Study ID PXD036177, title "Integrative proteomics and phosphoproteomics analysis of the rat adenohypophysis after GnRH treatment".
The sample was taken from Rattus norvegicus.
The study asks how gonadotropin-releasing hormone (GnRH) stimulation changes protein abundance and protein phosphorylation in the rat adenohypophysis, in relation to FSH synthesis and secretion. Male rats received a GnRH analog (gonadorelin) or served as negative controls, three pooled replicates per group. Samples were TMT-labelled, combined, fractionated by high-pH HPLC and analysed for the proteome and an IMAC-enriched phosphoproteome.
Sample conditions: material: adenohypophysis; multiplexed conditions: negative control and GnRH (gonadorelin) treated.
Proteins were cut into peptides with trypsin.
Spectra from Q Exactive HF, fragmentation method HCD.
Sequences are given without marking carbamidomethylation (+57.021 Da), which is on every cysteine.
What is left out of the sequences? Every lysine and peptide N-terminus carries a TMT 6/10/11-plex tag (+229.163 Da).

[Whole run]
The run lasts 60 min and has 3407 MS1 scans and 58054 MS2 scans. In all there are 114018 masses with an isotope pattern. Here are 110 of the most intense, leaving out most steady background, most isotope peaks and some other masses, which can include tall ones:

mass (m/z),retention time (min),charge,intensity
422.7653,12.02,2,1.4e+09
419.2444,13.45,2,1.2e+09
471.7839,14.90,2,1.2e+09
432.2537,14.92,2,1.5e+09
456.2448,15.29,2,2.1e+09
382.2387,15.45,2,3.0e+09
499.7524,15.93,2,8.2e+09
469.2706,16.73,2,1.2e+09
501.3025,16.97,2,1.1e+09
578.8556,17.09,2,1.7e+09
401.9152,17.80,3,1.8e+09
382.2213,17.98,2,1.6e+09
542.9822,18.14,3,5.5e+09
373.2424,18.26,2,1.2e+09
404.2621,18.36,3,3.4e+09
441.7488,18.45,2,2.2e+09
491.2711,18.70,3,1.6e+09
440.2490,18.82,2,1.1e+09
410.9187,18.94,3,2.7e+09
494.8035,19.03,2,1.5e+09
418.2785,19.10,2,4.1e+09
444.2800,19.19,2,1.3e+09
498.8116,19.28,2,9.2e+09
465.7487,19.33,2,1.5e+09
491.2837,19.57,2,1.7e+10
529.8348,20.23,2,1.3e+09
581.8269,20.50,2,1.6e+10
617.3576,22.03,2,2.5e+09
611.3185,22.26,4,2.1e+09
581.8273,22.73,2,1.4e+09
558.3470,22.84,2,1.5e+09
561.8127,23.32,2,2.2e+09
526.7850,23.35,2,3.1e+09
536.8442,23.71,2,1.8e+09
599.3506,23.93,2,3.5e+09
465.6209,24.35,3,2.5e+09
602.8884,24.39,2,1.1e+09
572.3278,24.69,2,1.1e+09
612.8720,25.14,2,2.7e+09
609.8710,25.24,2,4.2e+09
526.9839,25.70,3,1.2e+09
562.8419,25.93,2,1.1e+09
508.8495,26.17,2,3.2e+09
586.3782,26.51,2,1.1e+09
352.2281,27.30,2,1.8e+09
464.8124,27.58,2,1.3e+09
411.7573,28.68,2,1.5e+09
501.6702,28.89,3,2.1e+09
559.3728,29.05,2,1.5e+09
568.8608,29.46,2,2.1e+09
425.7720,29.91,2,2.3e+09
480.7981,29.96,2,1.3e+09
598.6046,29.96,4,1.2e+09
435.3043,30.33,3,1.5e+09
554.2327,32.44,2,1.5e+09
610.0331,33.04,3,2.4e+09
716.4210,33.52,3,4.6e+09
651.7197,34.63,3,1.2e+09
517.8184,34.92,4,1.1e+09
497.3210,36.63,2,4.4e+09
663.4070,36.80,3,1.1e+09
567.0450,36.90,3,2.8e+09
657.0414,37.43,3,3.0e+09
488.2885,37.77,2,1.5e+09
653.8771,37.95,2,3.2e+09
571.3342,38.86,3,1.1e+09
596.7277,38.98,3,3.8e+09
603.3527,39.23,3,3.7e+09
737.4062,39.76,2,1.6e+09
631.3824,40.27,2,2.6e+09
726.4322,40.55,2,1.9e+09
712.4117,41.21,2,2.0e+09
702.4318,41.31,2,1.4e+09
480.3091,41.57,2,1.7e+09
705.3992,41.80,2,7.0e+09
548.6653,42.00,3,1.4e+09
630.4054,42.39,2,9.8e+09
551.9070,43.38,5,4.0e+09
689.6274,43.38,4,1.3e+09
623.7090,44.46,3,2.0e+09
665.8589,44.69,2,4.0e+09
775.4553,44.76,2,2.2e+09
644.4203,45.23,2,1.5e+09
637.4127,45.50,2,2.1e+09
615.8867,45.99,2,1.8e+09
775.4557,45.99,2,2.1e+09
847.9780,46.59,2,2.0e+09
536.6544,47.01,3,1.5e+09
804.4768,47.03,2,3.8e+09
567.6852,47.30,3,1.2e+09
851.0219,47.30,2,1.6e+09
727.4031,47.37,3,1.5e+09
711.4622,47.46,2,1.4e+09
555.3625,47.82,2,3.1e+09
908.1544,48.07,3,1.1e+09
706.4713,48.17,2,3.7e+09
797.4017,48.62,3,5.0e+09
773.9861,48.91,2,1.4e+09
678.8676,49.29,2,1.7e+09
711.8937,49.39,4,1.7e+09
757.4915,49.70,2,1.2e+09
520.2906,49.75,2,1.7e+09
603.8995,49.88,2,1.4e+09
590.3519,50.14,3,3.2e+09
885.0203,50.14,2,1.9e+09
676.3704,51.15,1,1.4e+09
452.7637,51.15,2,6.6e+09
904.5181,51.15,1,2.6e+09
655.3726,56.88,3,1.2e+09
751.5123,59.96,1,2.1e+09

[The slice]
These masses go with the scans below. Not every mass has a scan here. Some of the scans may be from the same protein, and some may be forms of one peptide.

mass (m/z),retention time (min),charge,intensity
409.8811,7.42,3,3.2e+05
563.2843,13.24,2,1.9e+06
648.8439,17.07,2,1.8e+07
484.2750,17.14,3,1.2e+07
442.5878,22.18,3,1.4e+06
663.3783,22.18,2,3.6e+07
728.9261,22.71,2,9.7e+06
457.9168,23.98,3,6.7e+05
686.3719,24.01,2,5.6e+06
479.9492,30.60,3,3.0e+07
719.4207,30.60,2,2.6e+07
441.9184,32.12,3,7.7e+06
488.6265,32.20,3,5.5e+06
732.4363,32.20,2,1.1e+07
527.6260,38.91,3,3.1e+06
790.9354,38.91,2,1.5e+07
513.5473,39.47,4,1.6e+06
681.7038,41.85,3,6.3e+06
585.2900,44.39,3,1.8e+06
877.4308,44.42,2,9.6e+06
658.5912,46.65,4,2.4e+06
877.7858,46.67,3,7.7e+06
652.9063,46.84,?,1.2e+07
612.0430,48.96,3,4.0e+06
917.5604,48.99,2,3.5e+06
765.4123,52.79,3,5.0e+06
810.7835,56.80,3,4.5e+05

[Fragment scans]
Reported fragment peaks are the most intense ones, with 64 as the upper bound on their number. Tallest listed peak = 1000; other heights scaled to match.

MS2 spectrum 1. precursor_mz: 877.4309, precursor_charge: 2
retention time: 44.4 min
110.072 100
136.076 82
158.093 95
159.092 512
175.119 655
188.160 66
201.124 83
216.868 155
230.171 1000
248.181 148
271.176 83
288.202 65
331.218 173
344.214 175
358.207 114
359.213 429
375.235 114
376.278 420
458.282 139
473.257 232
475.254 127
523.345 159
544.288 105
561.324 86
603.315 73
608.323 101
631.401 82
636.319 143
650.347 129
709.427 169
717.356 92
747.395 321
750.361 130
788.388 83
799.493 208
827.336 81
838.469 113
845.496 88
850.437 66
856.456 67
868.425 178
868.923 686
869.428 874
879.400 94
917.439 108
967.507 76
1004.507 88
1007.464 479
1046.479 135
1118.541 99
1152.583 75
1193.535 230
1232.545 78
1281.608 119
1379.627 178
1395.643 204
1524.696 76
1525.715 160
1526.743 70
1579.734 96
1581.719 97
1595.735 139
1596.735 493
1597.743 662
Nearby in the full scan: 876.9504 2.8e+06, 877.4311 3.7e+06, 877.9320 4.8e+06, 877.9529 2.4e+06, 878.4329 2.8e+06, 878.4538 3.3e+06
Identified fragments:
immonium Y	136.076
y1-17	158.093
immonium W	159.092
y1	175.119
internal-SL	201.124
whole tag	230.171
y2-17	271.176
y2	288.202
a1	331.218
y3-17	358.207
b1	359.213
y3	375.235
b2	473.257
y4-17	544.288
a3	608.323
b3	636.319
y5	747.395
b4	750.361
p-18^2+	868.425
p-17^2+	868.923
p-17^2+ 13C	869.428
y7	1004.507
b6	1007.464
y8	1118.541
b7	1193.535
y9	1281.608
b8	1379.627
y10	1395.643
b10	1579.734
Proposed peptide: ENYNQEWWSLR (confident)

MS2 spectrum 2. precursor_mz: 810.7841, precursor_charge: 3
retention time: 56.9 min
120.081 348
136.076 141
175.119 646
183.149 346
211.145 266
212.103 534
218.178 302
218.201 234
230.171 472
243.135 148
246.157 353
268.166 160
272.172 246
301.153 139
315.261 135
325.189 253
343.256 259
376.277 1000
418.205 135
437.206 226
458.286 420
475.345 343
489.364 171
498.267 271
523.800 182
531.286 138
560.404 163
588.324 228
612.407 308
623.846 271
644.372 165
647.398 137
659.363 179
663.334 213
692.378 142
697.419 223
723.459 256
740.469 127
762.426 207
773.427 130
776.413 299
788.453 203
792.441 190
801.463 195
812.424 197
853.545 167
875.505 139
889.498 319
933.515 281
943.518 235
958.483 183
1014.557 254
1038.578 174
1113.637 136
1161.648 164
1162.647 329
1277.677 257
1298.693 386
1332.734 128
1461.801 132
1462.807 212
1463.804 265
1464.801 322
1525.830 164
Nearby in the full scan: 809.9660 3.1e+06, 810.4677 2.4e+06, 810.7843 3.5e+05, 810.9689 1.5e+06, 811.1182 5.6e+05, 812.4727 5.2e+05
Identified fragments:
y1	175.119
whole tag	230.171
y2	246.157
y4	418.205
y5	531.286
y6	644.372
b7	933.515
y9	943.518
y10	1014.557
y11	1113.637
Proposed peptide: VLSTSTDLEAAVADALLLGDAR (fairly confident)

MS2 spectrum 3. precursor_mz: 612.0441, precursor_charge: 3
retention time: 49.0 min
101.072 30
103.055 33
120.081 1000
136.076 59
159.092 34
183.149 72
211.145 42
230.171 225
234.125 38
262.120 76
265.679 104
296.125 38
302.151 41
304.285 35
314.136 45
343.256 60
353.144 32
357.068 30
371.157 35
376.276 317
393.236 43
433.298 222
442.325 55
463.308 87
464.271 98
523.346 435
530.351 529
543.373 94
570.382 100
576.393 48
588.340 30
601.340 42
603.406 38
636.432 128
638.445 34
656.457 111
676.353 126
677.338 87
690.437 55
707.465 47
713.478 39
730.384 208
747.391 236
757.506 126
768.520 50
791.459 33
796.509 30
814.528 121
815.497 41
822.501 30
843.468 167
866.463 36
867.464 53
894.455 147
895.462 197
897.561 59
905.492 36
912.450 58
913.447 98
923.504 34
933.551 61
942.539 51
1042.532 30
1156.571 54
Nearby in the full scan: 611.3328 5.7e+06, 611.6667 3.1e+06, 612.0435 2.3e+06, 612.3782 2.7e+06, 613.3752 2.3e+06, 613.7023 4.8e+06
Identified fragments:
immonium F	120.081
whole tag	230.171
internal-PTD-18	296.125
internal-PTD	314.136
b1	343.256
internal-GPTD	371.157
y1	376.276
b2	442.325
y2	523.346
b3	543.373
y3	636.432
b4-18	638.445
b4	656.457
y4-17	690.437
y4	707.465
b5	757.506
b6-18	796.509
b6	814.528
y5	822.501
Proposed peptide: IVTITGPTDAIFK (confident)

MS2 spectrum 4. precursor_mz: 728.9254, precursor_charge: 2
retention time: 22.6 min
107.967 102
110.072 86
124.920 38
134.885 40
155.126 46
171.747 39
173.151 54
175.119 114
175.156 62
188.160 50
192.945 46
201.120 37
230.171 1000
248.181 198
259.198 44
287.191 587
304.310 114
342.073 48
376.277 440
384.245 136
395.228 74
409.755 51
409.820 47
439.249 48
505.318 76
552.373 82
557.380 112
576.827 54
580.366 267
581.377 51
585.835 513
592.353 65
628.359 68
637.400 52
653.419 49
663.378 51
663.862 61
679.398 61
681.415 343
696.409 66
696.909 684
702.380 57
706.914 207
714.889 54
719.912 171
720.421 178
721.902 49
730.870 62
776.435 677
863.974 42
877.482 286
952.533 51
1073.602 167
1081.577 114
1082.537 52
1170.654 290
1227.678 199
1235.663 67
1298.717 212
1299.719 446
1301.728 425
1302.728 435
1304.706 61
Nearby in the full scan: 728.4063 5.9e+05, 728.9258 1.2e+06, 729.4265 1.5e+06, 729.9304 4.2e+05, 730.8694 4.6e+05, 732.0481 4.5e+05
Identified fragments:
whole tag	230.171
a1	259.198
b1	287.191
y1	376.277
b2	384.245
internal-PPVT	395.228
y6^2+	439.249
y2	505.318
a4	552.373
y9-18^2+	576.827
b4	580.366
y9^2+	585.835
y3	592.353
a5	653.419
b5	681.415
p-18^2+	719.912
p-17^2+	720.421
y5	776.435
y6	877.482
b8	952.533
y8	1073.602
b9	1081.577
y9	1170.654
Proposed peptide: GPPVTPSSEK (confident)

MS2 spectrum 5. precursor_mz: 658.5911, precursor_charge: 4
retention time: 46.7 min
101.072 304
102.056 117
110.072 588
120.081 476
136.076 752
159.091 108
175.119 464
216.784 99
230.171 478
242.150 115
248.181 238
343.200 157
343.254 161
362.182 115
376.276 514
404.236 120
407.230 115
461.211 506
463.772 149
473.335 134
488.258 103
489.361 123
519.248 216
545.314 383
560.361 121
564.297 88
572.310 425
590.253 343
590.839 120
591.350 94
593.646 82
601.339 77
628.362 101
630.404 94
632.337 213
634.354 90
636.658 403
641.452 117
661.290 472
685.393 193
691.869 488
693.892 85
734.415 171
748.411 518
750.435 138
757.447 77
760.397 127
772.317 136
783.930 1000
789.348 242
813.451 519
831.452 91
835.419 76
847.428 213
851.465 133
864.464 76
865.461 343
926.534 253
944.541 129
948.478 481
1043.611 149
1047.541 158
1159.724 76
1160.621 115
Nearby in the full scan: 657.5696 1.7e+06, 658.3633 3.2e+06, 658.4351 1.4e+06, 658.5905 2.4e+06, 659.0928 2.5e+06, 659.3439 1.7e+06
Identified fragments:
immonium Q	101.072
immonium E	102.056
immonium H	110.072
immonium Y	136.076
y1	175.119
whole tag	230.171
internal-LQ	242.150
y5	461.211
b3	564.297
y6	590.253
b9^2+	590.839
b10^2+	634.354
y7	661.290
b11^2+	691.869
b12^2+	748.411
y8-17	772.317
b13^2+	783.930
y8	789.348
b6-18	813.451
b6	831.452
b14^2+	865.461
b7-18	926.534
b7	944.541
y18-18^2+	948.478
b8	1043.611
Proposed peptide: GYNPGLLVHSDLAYLQAEGGGDR (confident)

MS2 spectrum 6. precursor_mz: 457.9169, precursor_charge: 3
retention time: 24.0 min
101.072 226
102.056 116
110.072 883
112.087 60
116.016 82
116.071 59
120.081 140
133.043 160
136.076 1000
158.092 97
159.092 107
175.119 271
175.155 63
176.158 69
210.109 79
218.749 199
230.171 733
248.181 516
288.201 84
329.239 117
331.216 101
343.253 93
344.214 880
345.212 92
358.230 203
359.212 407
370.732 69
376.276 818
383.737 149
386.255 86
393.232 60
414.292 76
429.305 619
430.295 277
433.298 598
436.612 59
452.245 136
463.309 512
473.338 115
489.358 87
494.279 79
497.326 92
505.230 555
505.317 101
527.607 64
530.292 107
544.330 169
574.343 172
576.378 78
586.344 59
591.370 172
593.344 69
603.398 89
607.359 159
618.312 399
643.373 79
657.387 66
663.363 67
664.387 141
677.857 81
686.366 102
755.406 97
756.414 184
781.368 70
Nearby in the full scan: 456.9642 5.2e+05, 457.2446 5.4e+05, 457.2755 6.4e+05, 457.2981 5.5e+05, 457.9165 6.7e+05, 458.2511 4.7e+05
Identified fragments:
immonium Q	101.072
immonium C(cam)	133.043
immonium Y	136.076
whole tag	230.171
y1	376.276
p-17^3+	452.245
y2	463.309
b2	505.230
y3-17	574.343
y3	591.370
b3	618.312
b4	781.368
Proposed peptide: CDIYQSK (confident)

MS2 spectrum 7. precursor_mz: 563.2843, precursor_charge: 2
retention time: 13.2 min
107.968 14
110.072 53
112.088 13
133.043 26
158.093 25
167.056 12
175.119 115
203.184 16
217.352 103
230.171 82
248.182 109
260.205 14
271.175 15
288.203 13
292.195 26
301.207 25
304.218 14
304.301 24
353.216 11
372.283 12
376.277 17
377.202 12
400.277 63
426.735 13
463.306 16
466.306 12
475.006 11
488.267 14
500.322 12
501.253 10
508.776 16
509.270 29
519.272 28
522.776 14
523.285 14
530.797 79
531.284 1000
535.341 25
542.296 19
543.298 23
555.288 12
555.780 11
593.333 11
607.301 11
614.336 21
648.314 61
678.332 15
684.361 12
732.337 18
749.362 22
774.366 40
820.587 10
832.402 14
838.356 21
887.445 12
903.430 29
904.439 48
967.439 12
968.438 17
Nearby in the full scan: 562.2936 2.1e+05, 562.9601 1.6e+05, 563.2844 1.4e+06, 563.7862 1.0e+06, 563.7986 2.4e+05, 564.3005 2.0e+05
Identified fragments:
immonium R-17	112.088
immonium C(cam)	133.043
y1-17	158.093
y1	175.119
whole tag	230.171
y2-17	271.175
y2	288.203
b1	377.202
y4	519.272
p-64^2+	531.284
b3-64	543.298
b3	607.301
b4-64	614.336
y5	648.314
b4	678.332
y6-17	732.337
y6	749.362
b5-64	774.366
b5	838.356
b6-64	887.445
Proposed peptide: M(+15.99)TEACIR (fairly confident)

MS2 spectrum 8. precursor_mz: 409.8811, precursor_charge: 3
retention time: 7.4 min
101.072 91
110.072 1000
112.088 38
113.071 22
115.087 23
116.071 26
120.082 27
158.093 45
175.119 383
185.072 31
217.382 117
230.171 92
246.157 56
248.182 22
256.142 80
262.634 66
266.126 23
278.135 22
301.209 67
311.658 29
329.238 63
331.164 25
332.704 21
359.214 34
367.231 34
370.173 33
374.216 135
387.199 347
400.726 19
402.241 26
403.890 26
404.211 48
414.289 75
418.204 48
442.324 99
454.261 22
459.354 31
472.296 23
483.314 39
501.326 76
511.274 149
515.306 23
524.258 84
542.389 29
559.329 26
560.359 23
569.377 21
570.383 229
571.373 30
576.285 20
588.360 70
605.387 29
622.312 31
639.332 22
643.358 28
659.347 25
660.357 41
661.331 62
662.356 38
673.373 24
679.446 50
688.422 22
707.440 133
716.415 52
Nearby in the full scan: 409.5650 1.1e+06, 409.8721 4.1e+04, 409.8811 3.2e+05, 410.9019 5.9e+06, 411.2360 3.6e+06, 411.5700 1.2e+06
Identified fragments:
immonium H	110.072
immonium R-17	112.088
y1-17	158.093
y1	175.119
whole tag	230.171
y4^2+	278.135
b1	359.214
y3	418.204
b2	472.296
b3	559.329
b4	673.373
Proposed peptide: ELSNHNER (confident)
Probable second peptide in the scan: ALSSQHQAR/3 at m/z 409.57, with y2 246.157, y3 374.216, b2 414.289, b3 501.326, y4 511.274, b4 588.360, y5 639.332, b5 716.415

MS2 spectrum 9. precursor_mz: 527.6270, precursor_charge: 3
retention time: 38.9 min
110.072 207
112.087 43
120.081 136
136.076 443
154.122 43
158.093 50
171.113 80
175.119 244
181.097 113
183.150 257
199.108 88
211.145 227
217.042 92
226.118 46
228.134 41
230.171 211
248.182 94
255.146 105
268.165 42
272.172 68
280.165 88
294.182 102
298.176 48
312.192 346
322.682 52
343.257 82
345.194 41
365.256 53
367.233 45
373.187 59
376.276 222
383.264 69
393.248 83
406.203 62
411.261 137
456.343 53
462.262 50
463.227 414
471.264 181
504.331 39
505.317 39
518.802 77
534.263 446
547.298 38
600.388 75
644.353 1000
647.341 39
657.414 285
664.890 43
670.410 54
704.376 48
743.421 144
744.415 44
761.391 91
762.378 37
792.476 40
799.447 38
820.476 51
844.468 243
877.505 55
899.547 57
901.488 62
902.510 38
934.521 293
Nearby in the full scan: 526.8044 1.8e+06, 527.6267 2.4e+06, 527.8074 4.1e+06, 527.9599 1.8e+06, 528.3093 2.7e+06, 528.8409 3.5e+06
Identified fragments:
immonium R-17	112.087
immonium Y	136.076
y1-17	158.093
y1	175.119
internal-GGL	228.134
whole tag	230.171
b1	343.257
y4	406.203
b2	456.343
y5	463.227
y6	534.263
b4	600.388
y7	647.341
b5	657.414
y8	704.376
y9	761.391
b6	820.476
b7	877.505
b8	934.521
Proposed peptide: LLGSGYGGLAGGSSR (confident)

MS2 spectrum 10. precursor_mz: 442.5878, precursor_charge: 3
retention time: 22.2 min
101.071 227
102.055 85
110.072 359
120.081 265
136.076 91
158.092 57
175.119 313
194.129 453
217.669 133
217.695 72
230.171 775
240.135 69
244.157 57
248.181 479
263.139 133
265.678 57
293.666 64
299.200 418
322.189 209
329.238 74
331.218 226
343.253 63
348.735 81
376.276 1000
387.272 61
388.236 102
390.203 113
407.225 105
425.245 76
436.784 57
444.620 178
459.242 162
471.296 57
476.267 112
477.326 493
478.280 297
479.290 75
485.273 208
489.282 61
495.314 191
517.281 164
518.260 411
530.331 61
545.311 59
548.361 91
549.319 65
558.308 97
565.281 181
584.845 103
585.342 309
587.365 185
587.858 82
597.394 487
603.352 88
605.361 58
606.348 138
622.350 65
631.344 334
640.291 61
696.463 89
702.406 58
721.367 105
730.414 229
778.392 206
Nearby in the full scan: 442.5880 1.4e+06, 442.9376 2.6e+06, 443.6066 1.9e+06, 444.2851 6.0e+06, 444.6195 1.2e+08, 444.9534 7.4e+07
Identified fragments:
immonium Q	101.071
immonium F	120.081
whole tag	230.171
y3-18^2+	265.678
b1	331.218
y1	376.276
y2	477.326
b2	478.280
y3	548.361
y4-18	587.365
b3	606.348
y5-18	702.406
b4	721.367
b5	778.392
Proposed peptide: TFQDGATK (confident)

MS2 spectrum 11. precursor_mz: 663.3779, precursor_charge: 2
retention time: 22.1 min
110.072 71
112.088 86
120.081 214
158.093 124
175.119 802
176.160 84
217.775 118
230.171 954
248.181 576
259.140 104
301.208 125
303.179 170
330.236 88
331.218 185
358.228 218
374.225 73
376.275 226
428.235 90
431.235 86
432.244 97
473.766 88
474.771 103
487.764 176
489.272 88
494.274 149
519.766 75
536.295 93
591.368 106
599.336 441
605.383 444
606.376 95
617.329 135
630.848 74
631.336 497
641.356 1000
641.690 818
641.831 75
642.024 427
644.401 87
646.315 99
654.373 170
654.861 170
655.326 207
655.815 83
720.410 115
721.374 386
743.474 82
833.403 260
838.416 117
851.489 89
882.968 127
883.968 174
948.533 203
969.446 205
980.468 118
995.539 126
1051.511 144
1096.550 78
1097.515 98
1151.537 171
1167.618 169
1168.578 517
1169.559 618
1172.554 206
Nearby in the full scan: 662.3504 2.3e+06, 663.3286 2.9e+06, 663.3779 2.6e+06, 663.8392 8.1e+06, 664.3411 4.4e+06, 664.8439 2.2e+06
Same neutral mass as scan 10, at another charge and at about the same time. The peaks in common include that scan's b1, b4 and y1.
Identified fragments:
immonium F	120.081
whole tag	230.171
b1	331.218
y1	376.275
y7-18^2+	489.272
y4	605.383
p-18^2+	654.373
p-17^2+	654.861
y5	720.410
b4	721.374
y7	995.539
Proposed peptide: TFQDGATK (fairly confident)

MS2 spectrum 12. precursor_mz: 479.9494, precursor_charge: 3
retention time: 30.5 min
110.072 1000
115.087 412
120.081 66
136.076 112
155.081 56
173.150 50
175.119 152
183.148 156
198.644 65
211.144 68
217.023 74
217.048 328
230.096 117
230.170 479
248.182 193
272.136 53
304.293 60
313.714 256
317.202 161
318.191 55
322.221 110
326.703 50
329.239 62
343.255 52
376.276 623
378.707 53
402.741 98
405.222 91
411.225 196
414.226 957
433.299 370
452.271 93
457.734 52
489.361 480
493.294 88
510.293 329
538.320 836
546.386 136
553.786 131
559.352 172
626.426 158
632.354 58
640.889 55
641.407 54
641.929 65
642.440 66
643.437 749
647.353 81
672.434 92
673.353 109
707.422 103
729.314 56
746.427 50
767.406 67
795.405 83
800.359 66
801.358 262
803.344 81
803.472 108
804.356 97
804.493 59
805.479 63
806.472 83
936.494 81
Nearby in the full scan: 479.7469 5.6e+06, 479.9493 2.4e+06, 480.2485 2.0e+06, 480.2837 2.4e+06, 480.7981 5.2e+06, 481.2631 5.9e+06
Identified fragments:
whole tag	230.170
y4^2+	322.221
y1	376.276
y2	433.299
b3	538.320
y3	546.386
y4	643.437
a5	767.406
b5	795.405
y5	803.472
Proposed peptide: PPNPCPLGK (confident)

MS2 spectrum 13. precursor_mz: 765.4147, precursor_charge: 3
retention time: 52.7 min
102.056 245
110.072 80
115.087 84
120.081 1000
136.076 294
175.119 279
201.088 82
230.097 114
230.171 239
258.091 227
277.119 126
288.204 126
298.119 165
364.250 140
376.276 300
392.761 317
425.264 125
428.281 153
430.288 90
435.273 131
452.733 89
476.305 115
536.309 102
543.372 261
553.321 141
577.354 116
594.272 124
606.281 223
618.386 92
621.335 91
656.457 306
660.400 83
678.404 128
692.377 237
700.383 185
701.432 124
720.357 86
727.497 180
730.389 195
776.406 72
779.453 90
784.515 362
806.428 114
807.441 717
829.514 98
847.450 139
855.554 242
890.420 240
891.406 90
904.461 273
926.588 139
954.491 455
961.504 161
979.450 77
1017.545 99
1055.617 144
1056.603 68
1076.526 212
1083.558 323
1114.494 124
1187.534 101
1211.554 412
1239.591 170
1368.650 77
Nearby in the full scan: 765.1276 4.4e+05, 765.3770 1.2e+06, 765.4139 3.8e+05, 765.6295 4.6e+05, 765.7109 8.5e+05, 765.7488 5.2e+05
Identified fragments:
immonium E	102.056
immonium H	110.072
immonium F	120.081
immonium Y	136.076
y1	175.119
whole tag	230.171
y2	288.204
y3	425.264
b2	430.288
b3	543.372
y4	553.321
b4	656.457
y5	700.383
b5	727.497
b6	784.515
y6	847.450
b7	855.554
b8	926.588
y7	961.504
y8	1076.526
y9	1239.591
y10	1368.650
Proposed peptide: SLLLAGAAEYDNFFQHLR (confident)

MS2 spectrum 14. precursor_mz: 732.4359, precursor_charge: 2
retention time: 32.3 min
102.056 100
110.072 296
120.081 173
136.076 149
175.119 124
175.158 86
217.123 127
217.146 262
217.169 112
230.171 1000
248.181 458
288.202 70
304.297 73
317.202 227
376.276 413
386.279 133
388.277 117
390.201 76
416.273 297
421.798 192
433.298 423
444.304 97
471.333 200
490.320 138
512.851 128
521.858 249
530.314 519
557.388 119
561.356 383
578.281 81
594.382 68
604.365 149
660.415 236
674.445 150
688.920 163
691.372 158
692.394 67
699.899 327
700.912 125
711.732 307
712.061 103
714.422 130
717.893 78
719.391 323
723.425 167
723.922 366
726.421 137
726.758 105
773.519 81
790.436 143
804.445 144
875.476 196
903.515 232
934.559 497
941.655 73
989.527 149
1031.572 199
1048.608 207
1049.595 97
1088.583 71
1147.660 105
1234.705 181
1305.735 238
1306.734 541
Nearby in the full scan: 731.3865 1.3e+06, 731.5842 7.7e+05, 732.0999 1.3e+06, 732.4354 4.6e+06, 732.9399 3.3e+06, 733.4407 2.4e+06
Identified fragments:
immonium Y	136.076
whole tag	230.171
b1	317.202
y1	376.276
a2	388.277
b2	416.273
y2	433.298
b3	530.314
y3	561.356
y4	674.445
p-18^2+	723.425
p-17^2+	723.922
b5	790.436
b6	903.515
y6	934.559
b7	1031.572
y7	1048.608
b8	1088.583
y8	1147.660
Proposed peptide: SVNPYLQGK (confident)

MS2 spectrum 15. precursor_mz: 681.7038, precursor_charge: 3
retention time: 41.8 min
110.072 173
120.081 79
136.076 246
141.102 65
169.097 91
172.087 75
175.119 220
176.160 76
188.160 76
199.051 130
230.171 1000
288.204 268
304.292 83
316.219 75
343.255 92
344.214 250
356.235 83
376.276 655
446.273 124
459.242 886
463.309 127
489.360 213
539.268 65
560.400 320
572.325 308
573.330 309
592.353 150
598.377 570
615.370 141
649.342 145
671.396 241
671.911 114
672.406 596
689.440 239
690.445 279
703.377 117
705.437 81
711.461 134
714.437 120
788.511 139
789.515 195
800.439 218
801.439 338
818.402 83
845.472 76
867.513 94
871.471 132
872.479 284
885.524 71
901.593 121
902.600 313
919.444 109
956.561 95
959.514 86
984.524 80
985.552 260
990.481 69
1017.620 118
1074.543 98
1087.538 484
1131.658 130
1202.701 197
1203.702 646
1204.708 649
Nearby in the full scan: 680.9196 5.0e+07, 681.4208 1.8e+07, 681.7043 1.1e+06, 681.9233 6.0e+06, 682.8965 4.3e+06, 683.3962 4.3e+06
Identified fragments:
y1	175.119
whole tag	230.171
y4	446.273
b4	598.377
y7	703.377
b5	711.461
y8	818.402
b7-18	867.513
b7	885.524
y9	919.444
b8	956.561
y10	990.481
y11	1087.538
Proposed peptide: ASPLLSSAPATDAADSIAR (confident)
Probable second peptide in the scan: NDLVEALK/2 at m/z 680.42, with y1 376.276, b2 459.242, y2 489.360, y3 560.400, b3 572.325, b4 671.396, y4 689.440, y5 788.511, b5 800.439, b6 871.471, y6 901.593

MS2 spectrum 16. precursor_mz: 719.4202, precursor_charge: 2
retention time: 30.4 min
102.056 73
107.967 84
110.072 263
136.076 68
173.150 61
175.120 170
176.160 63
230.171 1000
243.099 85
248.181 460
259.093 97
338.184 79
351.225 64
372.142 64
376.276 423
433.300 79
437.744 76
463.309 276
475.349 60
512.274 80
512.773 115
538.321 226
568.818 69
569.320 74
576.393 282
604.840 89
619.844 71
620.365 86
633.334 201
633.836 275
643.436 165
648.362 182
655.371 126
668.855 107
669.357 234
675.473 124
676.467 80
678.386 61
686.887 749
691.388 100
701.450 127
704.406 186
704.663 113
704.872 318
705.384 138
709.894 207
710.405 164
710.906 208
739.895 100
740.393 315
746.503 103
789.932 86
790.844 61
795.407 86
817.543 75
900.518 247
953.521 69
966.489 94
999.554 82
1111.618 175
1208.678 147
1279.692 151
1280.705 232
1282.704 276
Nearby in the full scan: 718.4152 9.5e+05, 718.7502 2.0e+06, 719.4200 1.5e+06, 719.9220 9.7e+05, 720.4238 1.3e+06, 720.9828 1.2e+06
Same neutral mass as scan 12, in a different charge state and at about the same time. The peaks in common include that scan's b3, b5, y1, y2 and y4.
Identified fragments:
whole tag	230.171
y1	376.276
y2	433.300
b3	538.321
y4	643.436
p-17^2+	710.906
b5	795.407
y6	900.518
y8	1111.618
Proposed peptide: PPNPCPLGK (confident)

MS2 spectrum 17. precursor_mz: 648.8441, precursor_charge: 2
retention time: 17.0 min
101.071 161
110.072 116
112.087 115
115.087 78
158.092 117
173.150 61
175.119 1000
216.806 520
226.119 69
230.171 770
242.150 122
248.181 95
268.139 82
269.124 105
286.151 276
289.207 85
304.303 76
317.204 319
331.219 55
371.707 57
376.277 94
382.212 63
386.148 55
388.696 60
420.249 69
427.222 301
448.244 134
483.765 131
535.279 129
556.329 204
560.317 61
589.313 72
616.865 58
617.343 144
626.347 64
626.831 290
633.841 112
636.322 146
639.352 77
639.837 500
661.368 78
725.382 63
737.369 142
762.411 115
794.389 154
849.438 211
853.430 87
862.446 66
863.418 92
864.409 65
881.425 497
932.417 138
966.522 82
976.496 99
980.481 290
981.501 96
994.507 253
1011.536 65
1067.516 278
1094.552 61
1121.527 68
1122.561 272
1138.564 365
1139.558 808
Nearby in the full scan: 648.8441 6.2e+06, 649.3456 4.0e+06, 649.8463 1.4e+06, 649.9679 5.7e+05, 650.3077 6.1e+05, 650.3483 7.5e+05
Identified fragments:
immonium Q	101.071
immonium R-17	112.087
y1-17	158.092
y1	175.119
whole tag	230.171
internal-LQ	242.150
y2-17	286.151
a1	289.207
b1	317.204
a2	420.249
b2	448.244
b3	535.279
y5	560.317
b4	636.322
p-18^2+	639.837
y6	661.368
b5	737.369
y7	762.411
b6	794.389
y8	849.438
a7	853.430
b7-18	863.418
b7	881.425
b8-18	976.496
y9	980.481
b8	994.507
b9	1122.561
Proposed peptide: SMSTTGSLQR (confident)

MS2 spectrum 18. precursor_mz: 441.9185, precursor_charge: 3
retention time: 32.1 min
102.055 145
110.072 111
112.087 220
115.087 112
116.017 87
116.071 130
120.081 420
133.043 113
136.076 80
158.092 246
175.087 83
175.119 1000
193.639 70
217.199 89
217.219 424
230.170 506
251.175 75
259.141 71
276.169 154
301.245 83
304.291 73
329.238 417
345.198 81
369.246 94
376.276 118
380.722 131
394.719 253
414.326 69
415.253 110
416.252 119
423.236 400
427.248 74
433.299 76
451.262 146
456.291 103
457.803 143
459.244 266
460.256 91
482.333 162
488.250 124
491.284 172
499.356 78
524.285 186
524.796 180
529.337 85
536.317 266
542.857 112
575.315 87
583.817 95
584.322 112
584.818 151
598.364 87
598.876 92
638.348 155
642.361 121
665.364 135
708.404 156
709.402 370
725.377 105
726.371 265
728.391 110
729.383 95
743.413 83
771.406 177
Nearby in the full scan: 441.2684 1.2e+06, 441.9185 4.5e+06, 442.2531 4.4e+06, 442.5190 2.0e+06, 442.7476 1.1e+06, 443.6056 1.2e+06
Identified fragments:
immonium E	102.055
immonium R-17	112.087
immonium F	120.081
immonium C(cam)	133.043
y1-17	158.092
y1	175.119
b1^2+	193.639
whole tag	230.170
y2-17	259.141
y2	276.169
b4^2+	394.719
y3	423.236
b5^2+	451.262
b2-17	482.333
b2	499.356
b6^2+	524.796
y4	536.317
b7^2+	575.315
b3-17	642.361
y5	665.364
b4-17	771.406
Proposed peptide: RLCEIFTR (confident)

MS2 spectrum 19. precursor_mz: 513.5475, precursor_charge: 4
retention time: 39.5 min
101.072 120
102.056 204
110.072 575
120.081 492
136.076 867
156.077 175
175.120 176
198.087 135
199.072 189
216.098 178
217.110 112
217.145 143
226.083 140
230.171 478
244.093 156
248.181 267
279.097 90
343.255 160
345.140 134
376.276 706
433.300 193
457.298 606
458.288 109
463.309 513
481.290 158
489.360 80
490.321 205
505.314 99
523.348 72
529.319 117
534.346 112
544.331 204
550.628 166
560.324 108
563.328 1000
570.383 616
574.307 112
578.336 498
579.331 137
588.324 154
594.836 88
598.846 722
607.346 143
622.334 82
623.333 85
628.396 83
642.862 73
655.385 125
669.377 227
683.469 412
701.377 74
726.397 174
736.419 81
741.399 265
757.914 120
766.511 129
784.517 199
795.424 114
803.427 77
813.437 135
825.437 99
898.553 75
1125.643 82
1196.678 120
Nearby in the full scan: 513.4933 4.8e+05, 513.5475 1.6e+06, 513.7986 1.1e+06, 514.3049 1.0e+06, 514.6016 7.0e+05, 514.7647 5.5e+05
Identified fragments:
immonium E	102.056
immonium Y	136.076
whole tag	230.171
y1	376.276
y2	463.309
y3-18	560.324
b8^2+	563.328
y3	578.336
b9^2+	598.846
b3	628.396
b10^2+	655.385
y4	741.399
b8	1125.643
b9	1196.678
Proposed peptide: RLEPVVSDAIYDSK selected as M+1 (confident)

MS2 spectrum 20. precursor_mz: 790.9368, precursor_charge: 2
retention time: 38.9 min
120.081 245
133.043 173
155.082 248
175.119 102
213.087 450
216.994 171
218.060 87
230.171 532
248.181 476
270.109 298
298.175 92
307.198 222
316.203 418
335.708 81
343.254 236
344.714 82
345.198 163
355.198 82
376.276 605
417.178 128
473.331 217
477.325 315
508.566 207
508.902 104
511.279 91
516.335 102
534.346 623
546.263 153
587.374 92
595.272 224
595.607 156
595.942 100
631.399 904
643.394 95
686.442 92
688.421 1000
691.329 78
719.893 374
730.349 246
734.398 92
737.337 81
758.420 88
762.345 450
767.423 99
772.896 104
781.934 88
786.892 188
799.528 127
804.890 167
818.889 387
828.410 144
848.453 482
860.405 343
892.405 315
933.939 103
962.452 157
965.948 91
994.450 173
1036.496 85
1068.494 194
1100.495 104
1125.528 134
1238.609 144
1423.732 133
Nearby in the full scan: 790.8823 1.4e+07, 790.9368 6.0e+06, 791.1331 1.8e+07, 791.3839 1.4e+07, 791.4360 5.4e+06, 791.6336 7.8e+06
Identified fragments:
y1	175.119
whole tag	230.171
b1	343.254
p-18^2+	781.934
y12	1068.494
y13	1125.528
y14	1238.609
Proposed peptide: LLGSGYGGLAGGSSR (fairly confident)

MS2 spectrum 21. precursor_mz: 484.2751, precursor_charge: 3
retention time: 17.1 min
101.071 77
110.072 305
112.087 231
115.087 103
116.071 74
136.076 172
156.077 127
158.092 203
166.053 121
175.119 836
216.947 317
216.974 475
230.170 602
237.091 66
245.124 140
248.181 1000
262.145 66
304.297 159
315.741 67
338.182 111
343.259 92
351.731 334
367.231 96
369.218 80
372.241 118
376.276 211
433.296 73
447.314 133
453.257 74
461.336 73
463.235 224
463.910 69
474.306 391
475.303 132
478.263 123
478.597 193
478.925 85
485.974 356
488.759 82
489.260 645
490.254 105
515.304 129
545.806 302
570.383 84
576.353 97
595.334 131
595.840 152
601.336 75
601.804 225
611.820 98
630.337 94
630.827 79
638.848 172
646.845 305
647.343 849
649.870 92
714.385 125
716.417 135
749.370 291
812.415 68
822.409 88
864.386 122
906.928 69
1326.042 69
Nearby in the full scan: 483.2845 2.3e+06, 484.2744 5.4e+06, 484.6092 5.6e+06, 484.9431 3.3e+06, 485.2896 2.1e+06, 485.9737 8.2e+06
Identified fragments:
immonium R-17	112.087
y1-17	158.092
y1	175.119
whole tag	230.170
y2-17	245.124
b2^2+	351.731
y4	474.306
p-18^3+	478.263
p-17^3+	478.597
b4^2+	489.260
b5^2+	545.806
b6^2+	595.334
b6^2+ 13C	595.840
b7-17^2+	630.337
b7^2+	638.848
y6	749.370
y7	864.386
Proposed peptide: KDCDIVSR (confident)

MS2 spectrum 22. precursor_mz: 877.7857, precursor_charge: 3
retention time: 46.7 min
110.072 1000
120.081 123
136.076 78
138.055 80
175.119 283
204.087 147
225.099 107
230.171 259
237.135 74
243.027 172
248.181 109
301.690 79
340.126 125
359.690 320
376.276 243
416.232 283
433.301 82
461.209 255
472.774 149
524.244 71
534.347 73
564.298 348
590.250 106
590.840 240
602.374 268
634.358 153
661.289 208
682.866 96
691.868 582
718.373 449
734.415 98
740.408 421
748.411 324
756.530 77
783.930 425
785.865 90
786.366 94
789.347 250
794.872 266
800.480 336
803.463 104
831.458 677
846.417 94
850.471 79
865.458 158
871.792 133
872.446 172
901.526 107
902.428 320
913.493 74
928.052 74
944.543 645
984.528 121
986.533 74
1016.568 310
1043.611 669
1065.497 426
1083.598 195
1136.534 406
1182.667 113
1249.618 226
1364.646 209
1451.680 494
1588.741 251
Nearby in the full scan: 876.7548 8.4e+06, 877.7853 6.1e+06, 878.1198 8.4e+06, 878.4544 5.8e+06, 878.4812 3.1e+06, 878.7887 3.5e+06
Same neutral mass as scan 5, at another charge and at about the same time. Recurring here: that scan's b12^2+, b13^2+, b14^2+, y1, y5, y6, y7 and y8.
Identified fragments:
immonium H	110.072
immonium Y	136.076
y1	175.119
internal-HS	225.099
whole tag	230.171
internal-VH	237.135
internal-HSD	340.126
y5	461.209
y10-18^2+	524.244
b3	564.298
y6	590.250
b9^2+	590.840
b10^2+	634.358
y7	661.289
b11-18^2+	682.866
b11^2+	691.868
b5	718.373
b12^2+	748.411
b13^2+	783.930
y15-18^2+	785.865
y15-17^2+	786.366
y8	789.347
y15^2+	794.872
a6	803.463
b6	831.458
b14^2+	865.458
y9	902.428
b15-17^2+	913.493
b7	944.543
b8	1043.611
y10	1065.497
y11	1136.534
y12	1249.618
y13	1364.646
y14	1451.680
y15	1588.741
Proposed peptide: GYNPGLLVHSDLAYLQAEGGGDR (confident)

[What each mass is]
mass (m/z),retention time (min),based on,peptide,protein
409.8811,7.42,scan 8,ELSNHNER,Clasp1
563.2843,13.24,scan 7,M(+15.99)TEACIR,Nfkb1
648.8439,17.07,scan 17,SMSTTGSLQR,Clasp1
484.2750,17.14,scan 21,KDCDIVSR,Clasp1
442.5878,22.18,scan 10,TFQDGATK,Clasp1
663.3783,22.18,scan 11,TFQDGATK,Clasp1
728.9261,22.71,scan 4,GPPVTPSSEK,Clasp1
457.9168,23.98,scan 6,CDIYQSK,Ace
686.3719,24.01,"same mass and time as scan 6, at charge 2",CDIYQSK,Ace
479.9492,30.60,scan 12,PPNPCPLGK,Scg5
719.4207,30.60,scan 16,PPNPCPLGK,Scg5
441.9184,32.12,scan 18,RLCEIFTR,Clasp1
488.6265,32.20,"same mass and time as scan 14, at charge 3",SVNPYLQGK,Scg5
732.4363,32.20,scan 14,SVNPYLQGK,Scg5
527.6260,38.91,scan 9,LLGSGYGGLAGGSSR,Clasp1
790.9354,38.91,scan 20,LLGSGYGGLAGGSSR,Clasp1
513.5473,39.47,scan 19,RLEPVVSDAIYDSK selected as M+1,Nfkb1
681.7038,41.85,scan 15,ASPLLSSAPATDAADSIAR,Lrch3
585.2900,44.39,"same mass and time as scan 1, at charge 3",ENYNQEWWSLR,Ace
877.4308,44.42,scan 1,ENYNQEWWSLR,Ace
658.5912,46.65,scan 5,GYNPGLLVHSDLAYLQAEGGGDR,Nfkb1
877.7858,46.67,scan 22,GYNPGLLVHSDLAYLQAEGGGDR,Nfkb1
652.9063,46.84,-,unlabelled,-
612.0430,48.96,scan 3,IVTITGPTDAIFK,Pcbp3
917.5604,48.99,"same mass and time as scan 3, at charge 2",IVTITGPTDAIFK,Pcbp3
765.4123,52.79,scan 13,SLLLAGAAEYDNFFQHLR,Clasp1
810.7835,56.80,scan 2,VLSTSTDLEAAVADALLLGDAR,Clasp1

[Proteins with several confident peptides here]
- Scans 1 and 6: 2 peptides of Angiotensin-converting enzyme (Ace, P47820). These scans cover residues 1090-1100 and 1161-1167 of its 1313 residues.
- Scans 2, 4, 8, 9, 10, 11, 13, 17, 18, 20 and 21: 9 peptides of CLIP-associating protein 1 (Clasp1, A6K7W0). These scans cover residues 350-367, 588-597, 696-720, 797-818, 908-915, 1079-1086, 1184-1191 and 1284-1291 of its 1512 residues.
- Scans 5, 7, 19 and 22: 3 peptides of Nuclear factor NF-kappa-B p105 subunit (Nfkb1, Q63369). These scans cover residues 156-185 and 229-242 of its 973 residues.
- Scans 12, 14 and 16: 2 peptides of Neuroendocrine protein 7B2 (Scg5, P27682). These scans cover residues 114-122 and 180-188 of its 210 residues.